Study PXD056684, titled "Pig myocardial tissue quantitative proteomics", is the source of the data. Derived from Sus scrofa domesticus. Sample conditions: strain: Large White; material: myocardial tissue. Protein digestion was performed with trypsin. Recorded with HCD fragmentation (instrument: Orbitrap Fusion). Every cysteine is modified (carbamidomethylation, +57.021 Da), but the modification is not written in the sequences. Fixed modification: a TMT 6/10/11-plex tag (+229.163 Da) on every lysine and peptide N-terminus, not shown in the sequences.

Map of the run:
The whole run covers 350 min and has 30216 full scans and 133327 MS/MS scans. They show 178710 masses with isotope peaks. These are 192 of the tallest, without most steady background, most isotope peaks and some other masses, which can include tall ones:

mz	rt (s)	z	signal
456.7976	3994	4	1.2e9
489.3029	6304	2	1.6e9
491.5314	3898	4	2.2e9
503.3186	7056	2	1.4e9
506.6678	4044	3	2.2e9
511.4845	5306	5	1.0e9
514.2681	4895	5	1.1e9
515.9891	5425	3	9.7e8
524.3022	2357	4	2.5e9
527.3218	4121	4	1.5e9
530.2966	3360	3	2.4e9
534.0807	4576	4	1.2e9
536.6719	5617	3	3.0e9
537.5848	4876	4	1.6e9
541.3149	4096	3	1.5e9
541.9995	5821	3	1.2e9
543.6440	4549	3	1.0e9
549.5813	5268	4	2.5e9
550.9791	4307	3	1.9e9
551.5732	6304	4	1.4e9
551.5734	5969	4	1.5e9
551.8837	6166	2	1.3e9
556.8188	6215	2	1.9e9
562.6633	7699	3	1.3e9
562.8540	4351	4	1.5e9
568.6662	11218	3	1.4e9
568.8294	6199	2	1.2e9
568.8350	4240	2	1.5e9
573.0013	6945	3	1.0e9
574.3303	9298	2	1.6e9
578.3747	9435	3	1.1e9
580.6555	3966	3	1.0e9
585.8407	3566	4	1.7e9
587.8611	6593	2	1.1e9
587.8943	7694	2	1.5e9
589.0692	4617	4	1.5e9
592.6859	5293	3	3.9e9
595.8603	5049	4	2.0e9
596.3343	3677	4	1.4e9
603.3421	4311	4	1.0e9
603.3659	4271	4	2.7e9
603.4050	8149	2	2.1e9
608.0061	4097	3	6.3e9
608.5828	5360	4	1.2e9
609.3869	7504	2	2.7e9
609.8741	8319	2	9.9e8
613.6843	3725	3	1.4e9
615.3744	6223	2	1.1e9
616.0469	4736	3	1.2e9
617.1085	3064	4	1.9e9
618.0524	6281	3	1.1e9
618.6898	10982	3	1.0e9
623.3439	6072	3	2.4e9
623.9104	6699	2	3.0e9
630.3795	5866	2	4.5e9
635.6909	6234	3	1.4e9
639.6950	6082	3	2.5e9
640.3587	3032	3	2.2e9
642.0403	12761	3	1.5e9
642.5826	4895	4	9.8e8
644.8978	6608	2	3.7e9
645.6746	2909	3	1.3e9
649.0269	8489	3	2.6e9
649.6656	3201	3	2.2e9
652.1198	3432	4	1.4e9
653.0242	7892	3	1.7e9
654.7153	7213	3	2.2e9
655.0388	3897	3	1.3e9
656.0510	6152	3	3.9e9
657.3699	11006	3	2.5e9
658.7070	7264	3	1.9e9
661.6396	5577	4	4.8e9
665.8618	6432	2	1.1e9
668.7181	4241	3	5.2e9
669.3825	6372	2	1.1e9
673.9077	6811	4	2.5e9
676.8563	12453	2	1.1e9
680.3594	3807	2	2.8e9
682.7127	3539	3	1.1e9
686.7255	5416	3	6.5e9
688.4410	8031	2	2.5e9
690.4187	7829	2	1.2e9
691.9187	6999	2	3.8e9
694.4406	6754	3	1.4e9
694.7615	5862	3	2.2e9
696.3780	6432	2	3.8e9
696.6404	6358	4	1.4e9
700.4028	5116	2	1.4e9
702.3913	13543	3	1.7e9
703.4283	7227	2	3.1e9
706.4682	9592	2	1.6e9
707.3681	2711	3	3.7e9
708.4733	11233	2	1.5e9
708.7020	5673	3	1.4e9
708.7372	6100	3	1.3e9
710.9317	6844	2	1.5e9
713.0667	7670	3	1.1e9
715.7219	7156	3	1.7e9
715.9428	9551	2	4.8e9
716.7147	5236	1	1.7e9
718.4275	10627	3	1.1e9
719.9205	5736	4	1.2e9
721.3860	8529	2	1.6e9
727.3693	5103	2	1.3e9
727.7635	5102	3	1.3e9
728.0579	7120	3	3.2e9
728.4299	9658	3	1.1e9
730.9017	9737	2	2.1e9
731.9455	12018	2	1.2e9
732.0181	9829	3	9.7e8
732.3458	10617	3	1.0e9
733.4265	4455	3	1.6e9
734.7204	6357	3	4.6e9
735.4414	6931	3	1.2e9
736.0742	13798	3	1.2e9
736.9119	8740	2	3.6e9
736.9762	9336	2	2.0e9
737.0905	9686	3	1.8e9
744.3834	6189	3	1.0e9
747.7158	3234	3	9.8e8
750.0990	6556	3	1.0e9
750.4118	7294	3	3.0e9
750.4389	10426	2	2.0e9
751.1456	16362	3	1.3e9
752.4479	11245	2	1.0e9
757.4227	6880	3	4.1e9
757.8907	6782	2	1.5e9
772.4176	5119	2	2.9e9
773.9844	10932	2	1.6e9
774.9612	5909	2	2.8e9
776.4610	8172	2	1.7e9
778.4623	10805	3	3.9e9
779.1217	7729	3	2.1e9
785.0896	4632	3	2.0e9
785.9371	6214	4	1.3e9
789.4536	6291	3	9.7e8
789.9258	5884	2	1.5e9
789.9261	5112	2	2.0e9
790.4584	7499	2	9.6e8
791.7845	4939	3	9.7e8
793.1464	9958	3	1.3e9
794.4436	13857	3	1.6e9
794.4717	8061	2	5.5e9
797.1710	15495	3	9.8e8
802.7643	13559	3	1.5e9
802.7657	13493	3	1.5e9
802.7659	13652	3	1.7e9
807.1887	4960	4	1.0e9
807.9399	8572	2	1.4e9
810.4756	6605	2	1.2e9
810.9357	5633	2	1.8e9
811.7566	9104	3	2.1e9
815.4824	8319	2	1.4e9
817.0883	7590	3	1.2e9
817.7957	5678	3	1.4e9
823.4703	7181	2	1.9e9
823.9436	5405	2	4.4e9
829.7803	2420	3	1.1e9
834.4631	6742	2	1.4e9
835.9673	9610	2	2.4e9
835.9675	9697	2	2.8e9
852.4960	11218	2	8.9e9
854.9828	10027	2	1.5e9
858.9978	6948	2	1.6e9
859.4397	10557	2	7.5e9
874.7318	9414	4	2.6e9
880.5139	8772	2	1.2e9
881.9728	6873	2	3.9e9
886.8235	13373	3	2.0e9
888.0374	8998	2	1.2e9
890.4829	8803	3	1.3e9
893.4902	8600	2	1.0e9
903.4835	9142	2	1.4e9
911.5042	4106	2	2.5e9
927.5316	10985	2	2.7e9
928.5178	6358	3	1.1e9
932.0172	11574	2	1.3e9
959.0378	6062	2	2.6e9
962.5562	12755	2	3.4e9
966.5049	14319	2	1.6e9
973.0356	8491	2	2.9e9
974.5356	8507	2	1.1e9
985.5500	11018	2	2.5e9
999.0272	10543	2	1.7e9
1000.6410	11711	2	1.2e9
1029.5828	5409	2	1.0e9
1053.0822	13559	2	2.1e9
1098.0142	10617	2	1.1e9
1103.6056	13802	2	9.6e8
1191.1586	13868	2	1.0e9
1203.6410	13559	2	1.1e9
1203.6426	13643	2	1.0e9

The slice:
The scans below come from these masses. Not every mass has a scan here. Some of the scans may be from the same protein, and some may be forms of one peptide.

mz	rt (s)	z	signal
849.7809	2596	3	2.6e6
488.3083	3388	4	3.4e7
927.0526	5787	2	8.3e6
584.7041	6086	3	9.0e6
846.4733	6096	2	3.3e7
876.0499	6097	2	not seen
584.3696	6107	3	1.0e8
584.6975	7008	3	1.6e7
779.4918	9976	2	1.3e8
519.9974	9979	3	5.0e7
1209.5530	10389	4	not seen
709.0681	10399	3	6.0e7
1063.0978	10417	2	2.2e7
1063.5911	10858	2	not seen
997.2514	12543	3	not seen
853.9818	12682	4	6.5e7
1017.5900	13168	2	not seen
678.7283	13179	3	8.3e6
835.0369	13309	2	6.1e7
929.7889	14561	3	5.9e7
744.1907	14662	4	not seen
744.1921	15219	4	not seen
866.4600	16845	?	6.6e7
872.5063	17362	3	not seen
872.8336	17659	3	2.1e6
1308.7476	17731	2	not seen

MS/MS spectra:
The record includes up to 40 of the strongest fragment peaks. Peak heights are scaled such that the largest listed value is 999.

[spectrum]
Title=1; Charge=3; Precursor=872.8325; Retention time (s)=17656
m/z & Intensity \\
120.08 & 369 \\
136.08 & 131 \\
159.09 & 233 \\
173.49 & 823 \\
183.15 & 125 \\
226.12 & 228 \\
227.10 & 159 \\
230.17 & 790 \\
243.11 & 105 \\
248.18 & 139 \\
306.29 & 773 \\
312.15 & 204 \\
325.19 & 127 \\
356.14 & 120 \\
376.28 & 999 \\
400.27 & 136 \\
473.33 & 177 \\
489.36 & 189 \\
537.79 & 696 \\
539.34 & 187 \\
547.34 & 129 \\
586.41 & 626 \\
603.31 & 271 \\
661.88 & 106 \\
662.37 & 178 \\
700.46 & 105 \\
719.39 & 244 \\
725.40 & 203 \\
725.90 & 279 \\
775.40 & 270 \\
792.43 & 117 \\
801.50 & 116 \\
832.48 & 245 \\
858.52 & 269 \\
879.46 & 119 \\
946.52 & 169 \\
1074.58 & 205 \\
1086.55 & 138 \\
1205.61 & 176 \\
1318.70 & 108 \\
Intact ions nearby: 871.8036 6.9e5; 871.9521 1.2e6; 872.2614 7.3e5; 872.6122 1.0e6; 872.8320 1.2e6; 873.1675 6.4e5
Labelled peaks:
- 376.28: y1 +K
- 489.36: y2 +L
- 586.41: y3 +P
- 700.46: y4 +N
- 801.50: y5 +T
- 858.52: y6 +G
- 400.27: b2 +AV
- 547.34: b3 +F
- 662.37: b4 +N(deam)
- 719.39: b5 +G
- 832.48: b6 +L
- 946.52: b7 +N
- 1074.58: b8 +Q
- 1205.61: b9 +M
- 1318.70: b10 +I
- 325.19: internal NPL
- 120.08: F immonium
- 230.17: whole tag
Putative IDs:
#1 AVFN(deam)GLNQMIVVELGTNPLK (0.99)

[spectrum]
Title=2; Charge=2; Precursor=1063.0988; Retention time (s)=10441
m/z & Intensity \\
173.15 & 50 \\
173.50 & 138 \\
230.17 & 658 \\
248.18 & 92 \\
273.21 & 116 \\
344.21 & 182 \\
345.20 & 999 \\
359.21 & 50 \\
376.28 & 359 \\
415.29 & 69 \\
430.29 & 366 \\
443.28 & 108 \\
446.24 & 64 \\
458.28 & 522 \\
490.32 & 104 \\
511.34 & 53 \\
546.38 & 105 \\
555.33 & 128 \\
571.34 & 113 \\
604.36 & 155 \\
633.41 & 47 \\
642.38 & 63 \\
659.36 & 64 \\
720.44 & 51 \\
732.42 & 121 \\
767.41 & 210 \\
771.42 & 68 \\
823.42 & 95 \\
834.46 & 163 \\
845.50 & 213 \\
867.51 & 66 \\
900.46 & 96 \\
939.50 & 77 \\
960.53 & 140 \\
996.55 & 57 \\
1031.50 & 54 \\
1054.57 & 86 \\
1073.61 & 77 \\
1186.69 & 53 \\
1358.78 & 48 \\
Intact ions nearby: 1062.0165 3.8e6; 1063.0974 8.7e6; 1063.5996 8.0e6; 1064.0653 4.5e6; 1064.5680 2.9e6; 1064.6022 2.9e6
Labelled peaks:
- 376.28: y1 +K
- 490.32: y2 +N
- 604.36: y3 +N
- 732.42: y4 +Q
- 845.50: y5 +L
- 960.53: y6 +D
- 1073.61: y7 +L
- 1186.69: y8 +L
- 1358.78: y10 +TA
- 834.46: y13(2+) +PPD
- 345.20: b1 +D
- 458.28: b2 +L
- 555.33: b3 +P
- 767.41: b5 +PD
- 939.50: b7 +TA
- 430.29: a2
- 1054.57: p-NH3(2+)
- 230.17: whole tag
Putative IDs:
#1 DLPPDTALLDLQNNK (0.99)
Likely interfering peptide: NVQAEEMVEFSSGLK (2+, m/z 1063.56): b2 443.28, y3 546.38, b3 571.34, y4 633.41, b4 642.38, y5 720.44, b5 771.42, y6 867.51, b6 900.46, y7 996.55, b7 1031.50

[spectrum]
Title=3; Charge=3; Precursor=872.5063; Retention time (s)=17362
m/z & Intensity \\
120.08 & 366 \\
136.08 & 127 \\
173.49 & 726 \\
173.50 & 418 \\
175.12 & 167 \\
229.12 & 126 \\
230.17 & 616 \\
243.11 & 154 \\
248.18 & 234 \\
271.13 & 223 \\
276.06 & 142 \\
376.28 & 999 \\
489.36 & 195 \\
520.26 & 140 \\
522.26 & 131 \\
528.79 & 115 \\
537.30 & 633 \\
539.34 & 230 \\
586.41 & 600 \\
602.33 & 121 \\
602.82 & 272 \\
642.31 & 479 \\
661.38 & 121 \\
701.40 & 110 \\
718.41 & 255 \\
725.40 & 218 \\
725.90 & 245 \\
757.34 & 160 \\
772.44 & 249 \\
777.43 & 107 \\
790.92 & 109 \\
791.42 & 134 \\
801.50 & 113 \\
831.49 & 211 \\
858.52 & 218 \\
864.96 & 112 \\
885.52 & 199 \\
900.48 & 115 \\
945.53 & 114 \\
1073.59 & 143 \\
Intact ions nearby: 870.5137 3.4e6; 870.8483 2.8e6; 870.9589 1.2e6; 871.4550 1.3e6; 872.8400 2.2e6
Compared with scan 1, this peptide measures about 0.98 Da lighter. Recurring here: scan 1's y1, y2, y3, y5 and y6. Shifted by that mass: that scan's b4 to 661.38, b5 to 718.41, b6 to 831.49, b7 to 945.53, b8 to 1073.59.
Labelled peaks:
- 376.28: y1 +K
- 489.36: y2 +L
- 586.41: y3 +P
- 801.50: y5 +TN
- 858.52: y6 +G
- 772.44: y19(3+)
- 661.38: b4
- 718.41: b5 +G
- 831.49: b6 +L
- 945.53: b7 +N
- 1073.59: b8 +Q
- 120.08: F immonium
- 230.17: whole tag
Putative IDs:
#1 AVFNGLNQMIVVELGTNPLK (0.99)

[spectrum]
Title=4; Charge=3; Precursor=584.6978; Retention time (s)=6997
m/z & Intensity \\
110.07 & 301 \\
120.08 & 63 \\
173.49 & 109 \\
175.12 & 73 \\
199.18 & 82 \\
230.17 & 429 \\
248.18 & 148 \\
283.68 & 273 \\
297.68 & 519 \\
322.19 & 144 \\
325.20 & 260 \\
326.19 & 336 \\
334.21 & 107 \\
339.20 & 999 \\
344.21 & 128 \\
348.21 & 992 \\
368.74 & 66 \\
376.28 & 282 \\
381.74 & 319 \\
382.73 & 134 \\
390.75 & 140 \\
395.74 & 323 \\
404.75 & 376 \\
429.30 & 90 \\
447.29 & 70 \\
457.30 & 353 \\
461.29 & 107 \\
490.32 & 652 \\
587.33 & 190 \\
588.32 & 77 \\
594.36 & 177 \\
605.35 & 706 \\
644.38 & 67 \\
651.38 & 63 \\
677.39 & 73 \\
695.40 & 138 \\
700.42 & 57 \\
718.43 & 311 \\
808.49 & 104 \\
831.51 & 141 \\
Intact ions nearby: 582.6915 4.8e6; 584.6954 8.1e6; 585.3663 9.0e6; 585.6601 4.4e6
Labelled peaks:
- 376.28: y1 +K
- 490.32: y2 +N
- 605.35: y3 +N(deam)
- 718.43: y4 +I
- 831.51: y5 +L
- 344.21: b1 +N
- 457.30: b2 +L
- 594.36: b3 +H
- 297.68: b3(2+)
- 695.40: b4 +T
- 348.21: b4(2+)
- 808.49: b5 +L
- 404.75: b5(2+)
- 461.29: b6(2+) +I
- 587.33: y3-H2O
- 588.32: y3-NH3
- 700.42: y4-H2O
- 677.39: b4-H2O
- 339.20: b4-H2O(2+)
- 395.74: b5-H2O(2+)
- 429.30: a2
- 110.07: H immonium
- 230.17: whole tag
Putative IDs:
#1 NLHTLILIN(deam)NK (0.99)

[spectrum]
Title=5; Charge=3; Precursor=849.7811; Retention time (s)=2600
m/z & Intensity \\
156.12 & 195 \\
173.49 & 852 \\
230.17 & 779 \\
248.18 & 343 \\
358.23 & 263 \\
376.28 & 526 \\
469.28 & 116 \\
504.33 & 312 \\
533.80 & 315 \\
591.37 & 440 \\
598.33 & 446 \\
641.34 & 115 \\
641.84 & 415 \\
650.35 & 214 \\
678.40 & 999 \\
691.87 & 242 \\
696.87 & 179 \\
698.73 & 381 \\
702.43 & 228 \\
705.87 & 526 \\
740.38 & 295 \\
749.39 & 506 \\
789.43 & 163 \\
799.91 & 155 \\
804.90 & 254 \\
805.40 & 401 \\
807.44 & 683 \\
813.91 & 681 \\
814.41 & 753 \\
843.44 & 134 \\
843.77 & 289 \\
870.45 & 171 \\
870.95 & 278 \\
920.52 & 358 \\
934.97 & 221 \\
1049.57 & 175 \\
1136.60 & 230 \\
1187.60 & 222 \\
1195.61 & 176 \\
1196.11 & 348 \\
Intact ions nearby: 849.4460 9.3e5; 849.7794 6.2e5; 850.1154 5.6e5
Labelled peaks:
- 376.28: y1 +K
- 1136.60: y8
- 641.84: b8(2+)
- 705.87: b9(2+) +Q
- 696.87: b9-H2O(2+)
- 843.44: p-H2O(3+)
- 843.77: p-NH3(3+)
- 230.17: whole tag
Putative IDs:
#1 CQCHLRVVQCSDLGLDK picked at isotope +1 (0.25)

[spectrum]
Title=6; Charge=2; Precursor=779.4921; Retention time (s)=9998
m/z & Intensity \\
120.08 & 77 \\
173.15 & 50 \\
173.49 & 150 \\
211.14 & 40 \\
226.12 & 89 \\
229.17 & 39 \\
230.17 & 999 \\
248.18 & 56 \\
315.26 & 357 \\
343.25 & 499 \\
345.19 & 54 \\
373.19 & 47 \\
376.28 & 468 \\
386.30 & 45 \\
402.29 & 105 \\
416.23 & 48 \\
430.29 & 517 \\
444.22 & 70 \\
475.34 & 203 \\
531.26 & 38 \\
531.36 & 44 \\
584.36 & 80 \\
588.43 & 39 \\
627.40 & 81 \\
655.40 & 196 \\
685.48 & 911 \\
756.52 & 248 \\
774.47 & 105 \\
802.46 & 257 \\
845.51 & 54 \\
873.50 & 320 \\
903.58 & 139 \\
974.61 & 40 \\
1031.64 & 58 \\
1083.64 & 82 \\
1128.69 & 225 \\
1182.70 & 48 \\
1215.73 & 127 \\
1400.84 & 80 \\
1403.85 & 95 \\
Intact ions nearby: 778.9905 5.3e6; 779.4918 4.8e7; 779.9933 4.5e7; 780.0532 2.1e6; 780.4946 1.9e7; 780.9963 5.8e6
Labelled peaks:
- 376.28: y1 +K
- 475.34: y2 +V
- 588.43: y3 +L
- 685.48: y4 +P
- 756.52: y5 +A
- 903.58: y6 +F
- 1031.64: y8 +GA
- 1128.69: y9 +P
- 1215.73: y10 +S
- 343.25: b1 +I
- 430.29: b2 +S
- 584.36: b4 +PG
- 655.40: b5 +A
- 802.46: b6 +F
- 873.50: b7 +A
- 1083.64: b9 +PL
- 1182.70: b10 +V
- 315.26: a1
- 402.29: a2
- 627.40: a5
- 774.47: a6
- 845.51: a7
- 211.14: internal PL
- 226.12: internal PGA
- 373.19: internal PGAF
- 444.22: internal PGAFA
- 120.08: F immonium
- 230.17: whole tag
Putative IDs:
#1 ISPGAFAPLVK (0.99)

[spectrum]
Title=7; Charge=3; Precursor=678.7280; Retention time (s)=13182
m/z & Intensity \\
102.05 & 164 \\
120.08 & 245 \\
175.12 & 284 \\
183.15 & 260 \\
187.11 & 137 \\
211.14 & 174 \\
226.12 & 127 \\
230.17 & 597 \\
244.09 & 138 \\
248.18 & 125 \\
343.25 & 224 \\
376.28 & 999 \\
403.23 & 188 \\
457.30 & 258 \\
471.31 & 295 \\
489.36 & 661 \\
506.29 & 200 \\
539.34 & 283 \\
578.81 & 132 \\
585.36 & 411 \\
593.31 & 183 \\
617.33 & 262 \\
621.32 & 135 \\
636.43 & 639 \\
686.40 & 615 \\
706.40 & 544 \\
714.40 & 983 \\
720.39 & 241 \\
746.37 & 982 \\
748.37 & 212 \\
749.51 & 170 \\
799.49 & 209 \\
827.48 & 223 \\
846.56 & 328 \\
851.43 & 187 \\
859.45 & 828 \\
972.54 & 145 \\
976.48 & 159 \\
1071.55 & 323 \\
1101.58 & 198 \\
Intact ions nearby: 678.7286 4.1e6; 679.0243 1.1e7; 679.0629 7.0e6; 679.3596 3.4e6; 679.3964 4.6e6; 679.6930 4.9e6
Labelled peaks:
- 376.28: y1 +K
- 489.36: y2 +L
- 636.43: y3 +F
- 749.51: y4 +L
- 846.56: y5 +P
- 457.30: b2 +QV
- 617.33: b3 +C
- 746.37: b4 +E
- 859.45: b5 +I
- 972.54: b6 +I
- 1101.58: b7 +E
- 183.15: internal PL-CO
- 211.14: internal PL
- 102.05: E immonium
- 120.08: F immonium
- 230.17: whole tag
Putative IDs:
#1 QVCEIIESPLFLK (0.99)

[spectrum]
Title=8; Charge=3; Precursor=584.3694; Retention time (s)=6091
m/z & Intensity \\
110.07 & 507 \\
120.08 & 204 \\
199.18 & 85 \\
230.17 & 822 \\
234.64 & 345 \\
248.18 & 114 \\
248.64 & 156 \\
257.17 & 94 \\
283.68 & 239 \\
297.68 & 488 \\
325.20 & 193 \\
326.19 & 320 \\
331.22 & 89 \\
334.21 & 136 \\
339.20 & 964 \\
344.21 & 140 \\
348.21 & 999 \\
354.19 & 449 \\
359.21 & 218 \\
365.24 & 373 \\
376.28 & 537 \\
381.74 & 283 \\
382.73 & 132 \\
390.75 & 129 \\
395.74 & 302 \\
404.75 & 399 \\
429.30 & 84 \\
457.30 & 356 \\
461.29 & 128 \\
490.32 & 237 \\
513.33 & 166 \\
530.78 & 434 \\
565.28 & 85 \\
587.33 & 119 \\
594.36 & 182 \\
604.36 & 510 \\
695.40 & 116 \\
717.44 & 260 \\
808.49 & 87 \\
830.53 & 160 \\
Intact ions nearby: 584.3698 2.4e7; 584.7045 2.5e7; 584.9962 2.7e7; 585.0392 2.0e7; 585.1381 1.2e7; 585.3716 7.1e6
Relative to scan 4, this peptide measures about 0.99 Da lighter. Shared peaks include scan 4's b3(2+), b4, b4(2+), b5, b5(2+), b6(2+), y1 and y2. Moved by the same mass: that scan's y3 to 604.36, y4 to 717.44, y5 to 830.53.
Labelled peaks:
- 376.28: y1 +K
- 490.32: y2 +N
- 604.36: y3 +N
- 717.44: y4 +I
- 830.53: y5 +L
- 344.21: b1 +N
- 457.30: b2 +L
- 594.36: b3 +H
- 297.68: b3(2+)
- 695.40: b4 +T
- 348.21: b4(2+)
- 808.49: b5 +L
- 404.75: b5(2+)
- 461.29: b6(2+) +I
- 587.33: y3-NH3
- 339.20: b4-H2O(2+)
- 395.74: b5-H2O(2+)
- 429.30: a2
- 110.07: H immonium
- 230.17: whole tag
Putative IDs:
#1 NLHTLILINNK (0.99)

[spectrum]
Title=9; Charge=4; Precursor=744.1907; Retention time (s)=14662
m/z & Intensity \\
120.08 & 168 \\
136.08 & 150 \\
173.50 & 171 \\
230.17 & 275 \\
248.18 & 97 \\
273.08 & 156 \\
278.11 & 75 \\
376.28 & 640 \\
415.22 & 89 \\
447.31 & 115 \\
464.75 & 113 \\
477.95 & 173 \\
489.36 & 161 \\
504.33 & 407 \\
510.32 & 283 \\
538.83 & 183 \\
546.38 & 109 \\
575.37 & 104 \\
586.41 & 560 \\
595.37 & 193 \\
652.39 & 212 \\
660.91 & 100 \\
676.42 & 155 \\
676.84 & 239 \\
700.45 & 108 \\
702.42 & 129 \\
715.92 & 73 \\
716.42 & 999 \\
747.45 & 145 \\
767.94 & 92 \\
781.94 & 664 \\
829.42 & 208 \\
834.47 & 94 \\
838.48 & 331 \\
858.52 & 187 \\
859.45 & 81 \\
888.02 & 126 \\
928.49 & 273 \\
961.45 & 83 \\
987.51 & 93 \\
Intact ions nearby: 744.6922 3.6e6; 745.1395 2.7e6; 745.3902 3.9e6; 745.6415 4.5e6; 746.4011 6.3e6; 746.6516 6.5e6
Against scan 1, the neutral mass is about 357.26 Da heavier. The peaks in common include that scan's y1, y2, y3, y4 and y6.
Labelled peaks:
- 376.28: y1 +K
- 489.36: y2 +L
- 586.41: y3 +P
- 700.45: y4 +N
- 858.52: y6 +GT
- 510.32: b5(2+)
- 538.83: b6(2+) +G
- 595.37: b7(2+) +L
- 652.39: b8(2+) +N
- 716.42: b9(2+) +Q
- 781.94: b10(2+) +M
- 838.48: b11(2+) +I
- 888.02: b12(2+) +V
- 120.08: F immonium
- 230.17: whole tag
Putative IDs:
#1 KAVFN(deam)GLNQMIVVELGTNPLK (0.95)

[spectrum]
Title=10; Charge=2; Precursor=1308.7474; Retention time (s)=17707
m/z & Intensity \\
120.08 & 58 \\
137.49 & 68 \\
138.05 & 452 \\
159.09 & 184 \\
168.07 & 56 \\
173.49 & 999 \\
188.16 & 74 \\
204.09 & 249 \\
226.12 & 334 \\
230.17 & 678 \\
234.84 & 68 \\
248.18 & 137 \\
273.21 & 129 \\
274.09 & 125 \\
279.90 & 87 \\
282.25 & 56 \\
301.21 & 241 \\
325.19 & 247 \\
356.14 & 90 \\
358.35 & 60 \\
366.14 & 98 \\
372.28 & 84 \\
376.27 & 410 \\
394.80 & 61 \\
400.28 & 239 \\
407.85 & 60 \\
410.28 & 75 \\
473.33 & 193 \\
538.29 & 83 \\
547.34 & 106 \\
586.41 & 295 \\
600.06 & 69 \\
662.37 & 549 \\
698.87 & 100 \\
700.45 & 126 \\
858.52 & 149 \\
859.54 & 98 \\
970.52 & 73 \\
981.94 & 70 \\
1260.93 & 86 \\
Same neutral mass as scan 1, at another charge. The peaks in common include that scan's b2, b3, b4, y1, y3, y4 and y6.
Labelled peaks:
- 376.27: y1 +K
- 586.41: y3 +PL
- 700.45: y4 +N
- 858.52: y6 +GT
- 301.21: b1 +A
- 400.28: b2 +V
- 547.34: b3 +F
- 662.37: b4 +N(deam)
- 273.21: a1
- 372.28: a2
- 325.19: internal NPL
- 120.08: F immonium
- 230.17: whole tag
Putative IDs:
#1 AVFN(deam)GLNQMIVVELGTNPLK (0.80)

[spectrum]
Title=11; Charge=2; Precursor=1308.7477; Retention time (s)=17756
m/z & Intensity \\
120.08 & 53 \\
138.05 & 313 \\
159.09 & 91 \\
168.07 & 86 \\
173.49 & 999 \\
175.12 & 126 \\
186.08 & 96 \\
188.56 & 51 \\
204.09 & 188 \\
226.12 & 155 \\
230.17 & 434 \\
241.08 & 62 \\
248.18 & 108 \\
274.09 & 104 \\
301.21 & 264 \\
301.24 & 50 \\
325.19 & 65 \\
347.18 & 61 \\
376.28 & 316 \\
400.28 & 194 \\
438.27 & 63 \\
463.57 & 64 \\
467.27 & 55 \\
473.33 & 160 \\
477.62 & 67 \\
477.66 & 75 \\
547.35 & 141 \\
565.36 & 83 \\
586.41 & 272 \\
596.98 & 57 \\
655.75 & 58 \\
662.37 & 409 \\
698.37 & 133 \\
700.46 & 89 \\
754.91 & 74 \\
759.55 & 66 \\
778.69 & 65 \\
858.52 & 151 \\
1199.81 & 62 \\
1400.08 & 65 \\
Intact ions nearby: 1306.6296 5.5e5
The same neutral mass as scan 1, in a different charge state, but 2 min later. Recurring here: that scan's b2, b3, b4, y1, y3, y4 and y6.
Labelled peaks:
- 376.28: y1 +K
- 586.41: y3 +PL
- 700.46: y4 +N
- 858.52: y6 +GT
- 301.21: b1 +A
- 400.28: b2 +V
- 547.35: b3 +F
- 662.37: b4 +N(deam)
- 325.19: internal NPL
- 120.08: F immonium
- 230.17: whole tag
Putative IDs:
#1 AVFN(deam)GLNQMIVVELGTNPLK (0.80)

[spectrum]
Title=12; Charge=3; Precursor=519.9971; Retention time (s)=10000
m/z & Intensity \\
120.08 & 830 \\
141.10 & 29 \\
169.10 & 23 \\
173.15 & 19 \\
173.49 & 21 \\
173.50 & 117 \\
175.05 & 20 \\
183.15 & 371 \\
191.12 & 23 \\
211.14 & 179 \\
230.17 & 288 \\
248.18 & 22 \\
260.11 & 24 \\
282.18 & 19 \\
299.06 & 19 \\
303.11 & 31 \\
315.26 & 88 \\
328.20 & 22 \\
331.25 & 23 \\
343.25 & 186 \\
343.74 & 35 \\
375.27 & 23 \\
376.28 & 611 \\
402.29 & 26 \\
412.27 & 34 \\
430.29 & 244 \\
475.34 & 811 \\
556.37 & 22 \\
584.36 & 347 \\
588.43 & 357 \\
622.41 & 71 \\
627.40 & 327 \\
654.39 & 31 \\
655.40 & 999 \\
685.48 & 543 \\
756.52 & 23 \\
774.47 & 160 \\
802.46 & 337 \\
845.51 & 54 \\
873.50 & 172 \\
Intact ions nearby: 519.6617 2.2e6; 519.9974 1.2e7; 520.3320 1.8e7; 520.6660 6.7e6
The same neutral mass as scan 6, at another charge and at about the same time. Shared peaks include that scan's b5, b6, b7, y1, y2, y3, y4 and y5.
Labelled peaks:
- 376.28: y1 +K
- 475.34: y2 +V
- 588.43: y3 +L
- 685.48: y4 +P
- 756.52: y5 +A
- 343.25: b1 +I
- 430.29: b2 +S
- 584.36: b4 +PG
- 655.40: b5 +A
- 802.46: b6 +F
- 873.50: b7 +A
- 412.27: b2-H2O
- 315.26: a1
- 402.29: a2
- 556.37: a4
- 627.40: a5
- 774.47: a6
- 845.51: a7
- 141.10: internal AP-CO
- 169.10: internal AP
- 183.15: internal PL-CO
- 211.14: internal PL
- 282.18: internal APL
- 120.08: F immonium
- 230.17: whole tag
Putative IDs:
#1 ISPGAFAPLVK (0.99)

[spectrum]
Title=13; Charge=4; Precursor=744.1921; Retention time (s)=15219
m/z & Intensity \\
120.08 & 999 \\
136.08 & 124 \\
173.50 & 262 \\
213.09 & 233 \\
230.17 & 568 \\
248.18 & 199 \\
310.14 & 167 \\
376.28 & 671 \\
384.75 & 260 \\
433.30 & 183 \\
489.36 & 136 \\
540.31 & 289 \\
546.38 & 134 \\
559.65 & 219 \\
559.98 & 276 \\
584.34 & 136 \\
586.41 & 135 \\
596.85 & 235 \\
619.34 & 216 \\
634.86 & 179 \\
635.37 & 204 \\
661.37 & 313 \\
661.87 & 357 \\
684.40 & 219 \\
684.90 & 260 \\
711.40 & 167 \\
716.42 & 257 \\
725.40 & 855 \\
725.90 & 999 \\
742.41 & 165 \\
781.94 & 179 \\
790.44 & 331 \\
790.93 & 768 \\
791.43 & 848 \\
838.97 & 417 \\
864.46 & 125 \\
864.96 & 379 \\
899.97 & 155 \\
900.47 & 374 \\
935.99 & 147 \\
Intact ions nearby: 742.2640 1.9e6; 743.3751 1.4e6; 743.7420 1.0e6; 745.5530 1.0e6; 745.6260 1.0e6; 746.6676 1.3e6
Labelled peaks:
- 376.28: y1 +K
- 489.36: y2 +L
- 586.41: y3 +P
- 716.42: b9(2+)
- 781.94: b10(2+) +M
- 120.08: F immonium
- 230.17: whole tag
Putative IDs:
#1 KAVFN(deam)GLNQMIVVELGTNPLK (0.45)
#2 KAVFNGLN(deam)QMIVVELGTNPLK (0.05)
Positional isomers that this scan does not fully resolve.

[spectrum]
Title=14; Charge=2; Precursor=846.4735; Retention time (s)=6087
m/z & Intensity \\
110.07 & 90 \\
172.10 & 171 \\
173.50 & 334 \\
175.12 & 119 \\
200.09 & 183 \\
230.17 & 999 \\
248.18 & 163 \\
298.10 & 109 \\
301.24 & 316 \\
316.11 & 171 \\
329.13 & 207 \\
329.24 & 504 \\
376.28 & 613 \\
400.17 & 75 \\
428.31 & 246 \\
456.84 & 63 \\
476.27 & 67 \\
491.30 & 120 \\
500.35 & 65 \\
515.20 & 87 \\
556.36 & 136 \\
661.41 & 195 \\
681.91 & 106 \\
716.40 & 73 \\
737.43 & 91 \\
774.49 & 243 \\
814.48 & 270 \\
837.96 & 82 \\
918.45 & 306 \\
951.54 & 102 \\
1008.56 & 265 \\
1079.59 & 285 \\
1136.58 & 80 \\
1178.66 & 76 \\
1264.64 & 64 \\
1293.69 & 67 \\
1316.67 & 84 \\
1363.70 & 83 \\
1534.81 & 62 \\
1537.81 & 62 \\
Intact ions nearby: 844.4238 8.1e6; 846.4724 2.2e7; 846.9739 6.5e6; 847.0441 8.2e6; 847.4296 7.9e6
Labelled peaks:
- 376.28: y1 +K
- 491.30: y2 +D
- 661.41: y4 +GL
- 774.49: y5 +L
- 1136.58: y8 +CSD
- 1264.64: y9 +Q
- 1363.70: y10 +V
- 329.24: b1 +V
- 428.31: b2 +V
- 556.36: b3 +Q
- 716.40: b4 +C
- 918.45: b6 +SD
- 1316.67: b10
- 301.24: a1
- 837.96: p-NH3(2+)
- 230.17: whole tag
Putative IDs:
#1 VVQCSDLGLDK (0.99)

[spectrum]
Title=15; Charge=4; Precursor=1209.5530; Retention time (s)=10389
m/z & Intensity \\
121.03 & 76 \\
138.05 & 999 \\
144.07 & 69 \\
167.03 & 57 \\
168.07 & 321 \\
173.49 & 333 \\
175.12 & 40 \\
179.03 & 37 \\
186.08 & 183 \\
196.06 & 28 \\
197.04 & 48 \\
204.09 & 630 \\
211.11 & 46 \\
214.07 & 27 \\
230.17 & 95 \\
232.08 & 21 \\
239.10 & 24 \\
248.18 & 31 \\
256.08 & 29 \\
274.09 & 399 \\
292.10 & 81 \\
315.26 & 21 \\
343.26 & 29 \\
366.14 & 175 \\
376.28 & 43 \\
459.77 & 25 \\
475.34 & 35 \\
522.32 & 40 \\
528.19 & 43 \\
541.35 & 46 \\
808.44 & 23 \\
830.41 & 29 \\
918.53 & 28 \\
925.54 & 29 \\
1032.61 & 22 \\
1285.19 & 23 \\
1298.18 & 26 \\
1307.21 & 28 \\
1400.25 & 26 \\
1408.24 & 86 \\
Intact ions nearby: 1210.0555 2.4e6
Labelled peaks: none made
Putative IDs: no reliable match

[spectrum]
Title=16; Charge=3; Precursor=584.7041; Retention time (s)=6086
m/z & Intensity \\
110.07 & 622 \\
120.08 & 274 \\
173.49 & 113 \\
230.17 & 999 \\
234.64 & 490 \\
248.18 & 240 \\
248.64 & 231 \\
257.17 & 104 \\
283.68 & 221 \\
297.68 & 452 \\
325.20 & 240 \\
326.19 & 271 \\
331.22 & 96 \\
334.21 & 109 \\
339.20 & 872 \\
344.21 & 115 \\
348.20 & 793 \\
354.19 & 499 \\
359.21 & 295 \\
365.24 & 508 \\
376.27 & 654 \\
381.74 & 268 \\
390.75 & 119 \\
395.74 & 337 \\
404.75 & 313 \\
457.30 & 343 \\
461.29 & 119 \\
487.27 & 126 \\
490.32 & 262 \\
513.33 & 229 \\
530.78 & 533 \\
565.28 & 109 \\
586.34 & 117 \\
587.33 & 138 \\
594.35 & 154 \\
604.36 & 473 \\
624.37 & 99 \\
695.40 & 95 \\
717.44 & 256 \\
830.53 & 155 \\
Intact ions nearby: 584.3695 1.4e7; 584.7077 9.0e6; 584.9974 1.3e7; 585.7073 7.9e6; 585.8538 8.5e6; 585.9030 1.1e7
Labelled peaks:
- 376.27: y1 +K
- 490.32: y2 +N
- 604.36: y3 +N
- 717.44: y4 +I
- 830.53: y5 +L
- 344.21: b1 +N
- 457.30: b2 +L
- 594.35: b3 +H
- 297.68: b3(2+)
- 695.40: b4 +T
- 348.20: b4(2+)
- 404.75: b5(2+) +L
- 461.29: b6(2+) +I
- 587.33: y3-NH3
- 339.20: b4-H2O(2+)
- 395.74: b5-H2O(2+)
- 110.07: H immonium
- 230.17: whole tag
Putative IDs:
#1 NLHTLILINNK picked at isotope +1 (0.99)

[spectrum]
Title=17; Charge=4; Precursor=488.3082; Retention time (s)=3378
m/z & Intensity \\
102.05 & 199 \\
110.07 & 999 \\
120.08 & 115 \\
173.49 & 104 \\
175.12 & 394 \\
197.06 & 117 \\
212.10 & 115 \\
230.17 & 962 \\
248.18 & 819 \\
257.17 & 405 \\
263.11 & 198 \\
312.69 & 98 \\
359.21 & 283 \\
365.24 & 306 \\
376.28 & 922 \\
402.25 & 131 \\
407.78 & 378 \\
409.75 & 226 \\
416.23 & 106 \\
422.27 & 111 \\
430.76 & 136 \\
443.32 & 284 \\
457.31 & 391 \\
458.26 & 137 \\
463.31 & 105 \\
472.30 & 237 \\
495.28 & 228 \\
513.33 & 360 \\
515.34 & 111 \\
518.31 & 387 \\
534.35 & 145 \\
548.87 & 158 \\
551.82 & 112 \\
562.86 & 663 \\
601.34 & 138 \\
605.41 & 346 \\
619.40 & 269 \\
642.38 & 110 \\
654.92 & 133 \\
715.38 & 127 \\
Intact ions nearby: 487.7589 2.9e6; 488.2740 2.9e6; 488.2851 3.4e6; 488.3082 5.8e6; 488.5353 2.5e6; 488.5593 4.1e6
Labelled peaks:
- 376.28: y1 +K
- 513.33: y2 +H
- 257.17: y2(2+)
- 642.38: y3 +E
- 407.78: b3(2+) +LNK
- 457.31: b4(2+) +V
- 534.35: b6(2+) +PG
- 562.86: b7(2+) +G
- 619.40: b8(2+) +L
- 654.92: b9(2+) +A
- 312.69: y3-H2O(2+)
- 212.10: internal PGG
- 102.05: E immonium
- 110.07: H immonium
- 230.17: whole tag
Putative IDs:
#1 LNKVPGGLAEHK (0.99)

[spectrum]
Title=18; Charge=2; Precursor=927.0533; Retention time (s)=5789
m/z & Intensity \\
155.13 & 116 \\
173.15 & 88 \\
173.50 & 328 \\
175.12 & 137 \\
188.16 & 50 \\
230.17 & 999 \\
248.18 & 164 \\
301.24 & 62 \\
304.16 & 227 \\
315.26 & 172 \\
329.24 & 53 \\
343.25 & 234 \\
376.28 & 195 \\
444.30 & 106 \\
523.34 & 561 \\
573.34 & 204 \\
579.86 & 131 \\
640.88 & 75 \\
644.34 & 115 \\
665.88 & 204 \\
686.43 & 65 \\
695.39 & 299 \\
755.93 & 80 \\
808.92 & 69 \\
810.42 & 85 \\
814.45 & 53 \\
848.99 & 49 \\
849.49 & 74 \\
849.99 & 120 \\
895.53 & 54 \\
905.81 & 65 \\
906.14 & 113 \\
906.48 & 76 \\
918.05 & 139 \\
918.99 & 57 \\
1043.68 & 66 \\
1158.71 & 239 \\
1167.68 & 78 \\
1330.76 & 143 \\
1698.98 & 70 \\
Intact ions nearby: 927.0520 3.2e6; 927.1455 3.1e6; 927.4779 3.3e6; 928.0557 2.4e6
Labelled peaks:
- 376.28: y1 +K
- 523.34: y2 +F
- 695.39: y4 +GD
- 810.42: y5 +D
- 1167.68: y6 +K
- 640.88: y7(2+) +I
- 755.93: y9(2+) +TE
- 343.25: b1 +I
- 444.30: b2 +T
- 573.34: b3 +E
- 686.43: b4 +I
- 1043.68: b5 +K
- 1158.71: b6 +D
- 579.86: b6(2+)
- 1330.76: b8 +GD
- 665.88: b8(2+)
- 315.26: a1
- 918.05: p-H2O(2+)
- 230.17: whole tag
Putative IDs:
#1 ITEIKDGDFK (0.99)

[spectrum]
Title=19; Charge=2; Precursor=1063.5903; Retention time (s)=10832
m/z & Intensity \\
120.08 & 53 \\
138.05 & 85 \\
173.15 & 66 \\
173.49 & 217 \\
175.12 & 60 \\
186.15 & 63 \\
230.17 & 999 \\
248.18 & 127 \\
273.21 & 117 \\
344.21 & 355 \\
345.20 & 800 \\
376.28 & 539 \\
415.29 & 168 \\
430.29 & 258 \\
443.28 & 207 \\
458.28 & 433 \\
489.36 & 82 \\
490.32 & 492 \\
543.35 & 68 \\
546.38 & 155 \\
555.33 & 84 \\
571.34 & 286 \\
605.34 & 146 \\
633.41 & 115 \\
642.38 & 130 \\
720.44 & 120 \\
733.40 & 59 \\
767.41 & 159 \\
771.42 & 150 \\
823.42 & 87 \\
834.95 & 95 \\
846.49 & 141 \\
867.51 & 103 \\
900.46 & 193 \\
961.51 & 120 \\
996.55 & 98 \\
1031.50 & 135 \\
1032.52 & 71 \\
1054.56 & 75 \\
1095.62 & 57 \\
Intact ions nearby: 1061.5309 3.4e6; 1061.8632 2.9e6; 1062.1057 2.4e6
Against scan 2, this peptide measures about 0.98 Da heavier. Shared peaks include that scan's b1, b2, b3, b5, y1 and y2. Moved by the same mass, divided by the ion's charge: that scan's y3 to 605.34, y4 to 733.40, y5 to 846.49, y6 to 961.51, y13(2+) to 834.95.
Labelled peaks:
- 376.28: y1 +K
- 490.32: y2 +N
- 605.34: y3 +N(deam)
- 733.40: y4 +Q
- 846.49: y5 +L
- 961.51: y6 +D
- 834.95: y13(2+)
- 345.20: b1 +D
- 458.28: b2 +L
- 555.33: b3 +P
- 767.41: b5 +PD
- 430.29: a2
- 230.17: whole tag
Putative IDs:
#1 DLPPDTALLDLQN(deam)NK (0.98)

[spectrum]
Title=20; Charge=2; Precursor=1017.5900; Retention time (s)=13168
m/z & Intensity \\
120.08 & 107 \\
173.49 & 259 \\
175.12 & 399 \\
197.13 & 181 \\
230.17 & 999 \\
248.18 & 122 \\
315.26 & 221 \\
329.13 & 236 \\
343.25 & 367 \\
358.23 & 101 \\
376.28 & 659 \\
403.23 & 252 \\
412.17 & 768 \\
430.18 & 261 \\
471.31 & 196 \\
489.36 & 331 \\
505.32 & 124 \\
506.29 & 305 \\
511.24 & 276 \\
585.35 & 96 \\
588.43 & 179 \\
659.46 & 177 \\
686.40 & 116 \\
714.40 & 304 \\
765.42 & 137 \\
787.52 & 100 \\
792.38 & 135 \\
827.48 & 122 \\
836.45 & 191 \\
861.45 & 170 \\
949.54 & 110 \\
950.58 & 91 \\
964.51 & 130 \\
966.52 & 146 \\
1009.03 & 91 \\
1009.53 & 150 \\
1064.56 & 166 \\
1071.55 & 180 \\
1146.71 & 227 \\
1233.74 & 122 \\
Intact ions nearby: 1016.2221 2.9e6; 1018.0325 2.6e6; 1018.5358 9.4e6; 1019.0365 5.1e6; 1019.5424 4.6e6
Labelled peaks:
- 376.28: y1 +K
- 489.36: y2 +L
- 358.23: b1 +Q
- 120.08: F immonium
- 230.17: whole tag
Putative IDs:
#1 QVCEIIESPLFLK (0.60)
#2 QIYLTDNPEAVAIK picked at isotope +1 (0.15)
More than one peptide fits the precursor and some of the fragments.

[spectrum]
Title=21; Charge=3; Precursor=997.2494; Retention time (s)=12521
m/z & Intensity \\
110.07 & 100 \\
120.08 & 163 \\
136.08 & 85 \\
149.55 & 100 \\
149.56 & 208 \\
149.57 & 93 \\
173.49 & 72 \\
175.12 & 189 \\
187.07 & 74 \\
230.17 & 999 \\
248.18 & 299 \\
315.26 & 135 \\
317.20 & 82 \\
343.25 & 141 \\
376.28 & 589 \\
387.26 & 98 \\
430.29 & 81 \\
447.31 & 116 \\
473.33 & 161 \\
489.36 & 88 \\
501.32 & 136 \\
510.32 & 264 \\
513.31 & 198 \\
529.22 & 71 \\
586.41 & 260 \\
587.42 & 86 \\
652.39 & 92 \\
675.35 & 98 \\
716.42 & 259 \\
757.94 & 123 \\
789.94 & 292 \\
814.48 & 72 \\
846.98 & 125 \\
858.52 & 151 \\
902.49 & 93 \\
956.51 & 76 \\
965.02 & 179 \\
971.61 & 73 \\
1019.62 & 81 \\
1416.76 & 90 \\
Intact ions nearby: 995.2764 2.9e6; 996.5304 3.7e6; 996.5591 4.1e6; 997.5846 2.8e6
Compared with scan 9, this peptide measures about 15.99 Da heavier. Shared peaks include scan 9's b5(2+), b8(2+), b9(2+), y1, y2, y3 and y6. Shifted by that mass, divided by the ion's charge: scan 9's b10(2+) to 789.94.
Labelled peaks:
- 376.28: y1 +K
- 489.36: y2 +L
- 586.41: y3 +P
- 858.52: y6 +GTN
- 971.61: y7 +L
- 587.42: b1 +K
- 1019.62: b5
- 510.32: b5(2+)
- 652.39: b8(2+) +GLN
- 716.42: b9(2+) +Q
- 789.94: b10(2+) +M(ox)
- 120.08: F immonium
- 230.17: whole tag
Putative IDs:
#1 KAVFN(deam)GLNQM(ox)IVVELGTNPLK (0.95)

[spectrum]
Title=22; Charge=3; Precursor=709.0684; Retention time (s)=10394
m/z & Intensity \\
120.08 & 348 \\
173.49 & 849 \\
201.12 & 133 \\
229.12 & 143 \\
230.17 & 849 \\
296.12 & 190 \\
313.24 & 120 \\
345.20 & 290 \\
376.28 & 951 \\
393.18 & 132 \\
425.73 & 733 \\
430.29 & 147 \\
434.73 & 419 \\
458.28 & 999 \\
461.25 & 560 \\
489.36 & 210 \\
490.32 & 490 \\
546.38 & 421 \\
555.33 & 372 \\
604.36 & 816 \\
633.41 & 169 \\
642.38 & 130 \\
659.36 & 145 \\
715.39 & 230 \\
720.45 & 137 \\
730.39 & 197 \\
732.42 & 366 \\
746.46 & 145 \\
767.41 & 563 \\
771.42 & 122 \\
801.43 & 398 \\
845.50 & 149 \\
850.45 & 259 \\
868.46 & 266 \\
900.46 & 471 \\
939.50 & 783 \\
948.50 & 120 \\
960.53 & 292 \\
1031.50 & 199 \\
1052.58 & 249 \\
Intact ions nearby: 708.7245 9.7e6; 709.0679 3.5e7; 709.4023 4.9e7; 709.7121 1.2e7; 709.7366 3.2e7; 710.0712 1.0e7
The same neutral mass as scan 2, in a different charge state. Shared peaks include scan 2's b5, b7, y1, y2, y3, y4, y5 and y6.
Labelled peaks:
- 376.28: y1 +K
- 490.32: y2 +N
- 604.36: y3 +N
- 732.42: y4 +Q
- 845.50: y5 +L
- 960.53: y6 +D
- 345.20: b1 +D
- 458.28: b2 +L
- 555.33: b3 +P
- 767.41: b5 +PD
- 868.46: b6 +T
- 939.50: b7 +A
- 1052.58: b8 +L
- 715.39: y4-NH3
- 850.45: b6-H2O
- 430.29: a2
- 201.12: internal LD-CO
- 229.12: internal LD
- 230.17: whole tag
Putative IDs:
#1 DLPPDTALLDLQNNK (0.99)

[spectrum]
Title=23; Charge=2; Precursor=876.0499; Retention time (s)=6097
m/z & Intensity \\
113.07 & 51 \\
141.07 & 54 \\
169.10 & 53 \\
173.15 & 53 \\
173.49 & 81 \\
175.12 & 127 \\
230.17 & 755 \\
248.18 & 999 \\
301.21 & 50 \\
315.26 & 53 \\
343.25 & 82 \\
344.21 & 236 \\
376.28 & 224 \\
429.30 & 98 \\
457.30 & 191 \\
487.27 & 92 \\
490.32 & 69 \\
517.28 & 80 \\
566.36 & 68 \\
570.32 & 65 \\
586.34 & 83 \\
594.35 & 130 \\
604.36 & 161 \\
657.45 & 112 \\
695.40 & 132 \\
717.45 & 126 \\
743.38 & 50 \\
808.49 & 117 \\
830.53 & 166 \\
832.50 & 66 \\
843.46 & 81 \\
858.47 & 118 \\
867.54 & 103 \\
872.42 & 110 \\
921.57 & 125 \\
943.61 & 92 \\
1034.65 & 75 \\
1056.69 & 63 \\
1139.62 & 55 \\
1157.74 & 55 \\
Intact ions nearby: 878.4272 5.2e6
The same neutral mass as scan 8, in a different charge state and at about the same time. The peaks in common include scan 8's b3, b4, b5, y1, y2, y3, y4 and y5.
Labelled peaks:
- 376.28: y1 +K
- 490.32: y2 +N
- 604.36: y3 +N
- 717.45: y4 +I
- 830.53: y5 +L
- 943.61: y6 +I
- 1056.69: y7 +L
- 1157.74: y8 +T
- 344.21: b1 +N
- 457.30: b2 +L
- 594.35: b3 +H
- 695.40: b4 +T
- 808.49: b5 +L
- 921.57: b6 +I
- 1034.65: b7 +L
- 429.30: a2
- 566.36: a3
- 867.54: p-NH3(2+)
- 230.17: whole tag
Putative IDs:
#1 NLHTLILINNK (0.99)

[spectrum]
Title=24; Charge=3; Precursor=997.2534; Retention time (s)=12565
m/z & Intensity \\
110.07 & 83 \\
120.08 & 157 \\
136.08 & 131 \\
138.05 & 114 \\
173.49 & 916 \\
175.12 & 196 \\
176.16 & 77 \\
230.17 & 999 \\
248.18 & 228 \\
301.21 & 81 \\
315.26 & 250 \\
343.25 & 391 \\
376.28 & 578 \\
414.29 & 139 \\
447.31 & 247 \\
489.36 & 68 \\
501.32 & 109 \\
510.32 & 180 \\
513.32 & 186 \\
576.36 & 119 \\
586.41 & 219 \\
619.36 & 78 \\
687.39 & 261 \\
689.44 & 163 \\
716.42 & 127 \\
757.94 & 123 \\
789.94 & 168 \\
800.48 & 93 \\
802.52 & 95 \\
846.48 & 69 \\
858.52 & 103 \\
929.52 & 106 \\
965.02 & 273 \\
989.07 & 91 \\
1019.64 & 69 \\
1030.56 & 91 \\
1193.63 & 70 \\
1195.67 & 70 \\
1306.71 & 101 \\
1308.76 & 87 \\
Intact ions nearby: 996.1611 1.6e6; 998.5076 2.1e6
The same precursor as scan 21. Shared peaks include that scan's b5, b5(2+), b9(2+), b10(2+), y1, y2, y3 and y6.
Labelled peaks:
- 376.28: y1 +K
- 489.36: y2 +L
- 586.41: y3 +P
- 858.52: y6 +GTN
- 1019.64: b5
- 510.32: b5(2+)
- 716.42: b9(2+)
- 789.94: b10(2+) +M(ox)
- 846.48: b11(2+) +I
- 120.08: F immonium
- 230.17: whole tag
Putative IDs:
#1 KAVFN(deam)GLNQM(ox)IVVELGTNPLK (0.85)

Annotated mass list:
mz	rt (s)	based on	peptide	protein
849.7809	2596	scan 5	CQCHLRVVQCSDLGLDK picked at isotope +1 (only a guess)	DCN, if the peptide is right
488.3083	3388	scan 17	LNKVPGGLAEHK	DCN
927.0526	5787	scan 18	ITEIKDGDFK	DCN
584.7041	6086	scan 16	NLHTLILINNK picked at isotope +1	DCN
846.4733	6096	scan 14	VVQCSDLGLDK	DCN
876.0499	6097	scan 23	NLHTLILINNK	DCN
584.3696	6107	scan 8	NLHTLILINNK	DCN
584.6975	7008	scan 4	NLHTLILIN(deam)NK	DCN
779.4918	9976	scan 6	ISPGAFAPLVK	DCN
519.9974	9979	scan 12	ISPGAFAPLVK	DCN
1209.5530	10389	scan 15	unassigned	-
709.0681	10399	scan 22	DLPPDTALLDLQNNK	DCN
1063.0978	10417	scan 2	DLPPDTALLDLQNNK	DCN
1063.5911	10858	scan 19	DLPPDTALLDLQN(deam)NK	DCN
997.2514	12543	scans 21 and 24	KAVFN(deam)GLNQM(ox)IVVELGTNPLK	DCN
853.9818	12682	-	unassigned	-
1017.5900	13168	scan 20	QVCEIIESPLFLK (uncertain)	COPS6, if the peptide is right
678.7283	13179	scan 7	QVCEIIESPLFLK	COPS6
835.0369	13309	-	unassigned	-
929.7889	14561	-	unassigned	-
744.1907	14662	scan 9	KAVFN(deam)GLNQMIVVELGTNPLK	DCN
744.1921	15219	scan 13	KAVFN(deam)GLNQMIVVELGTNPLK (only a guess)	DCN, if the peptide is right
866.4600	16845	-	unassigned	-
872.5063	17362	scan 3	AVFNGLNQMIVVELGTNPLK	DCN
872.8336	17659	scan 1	AVFN(deam)GLNQMIVVELGTNPLK	DCN
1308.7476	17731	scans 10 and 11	AVFN(deam)GLNQMIVVELGTNPLK (uncertain)	DCN, if the peptide is right

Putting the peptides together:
- Scans 1, 2, 3, 4, 6, 8, 9, 12, 14, 16, 17, 18, 19, 21, 22, 23 and 24: 8 peptides of Decorin (DCN, Q9XSD9). These scans cover residues 65-75, 79-103, 107-117, 121-131, 168-188 and 282-293 of its 360 residues. Scans 5, 10, 11 and 13 may belong here too.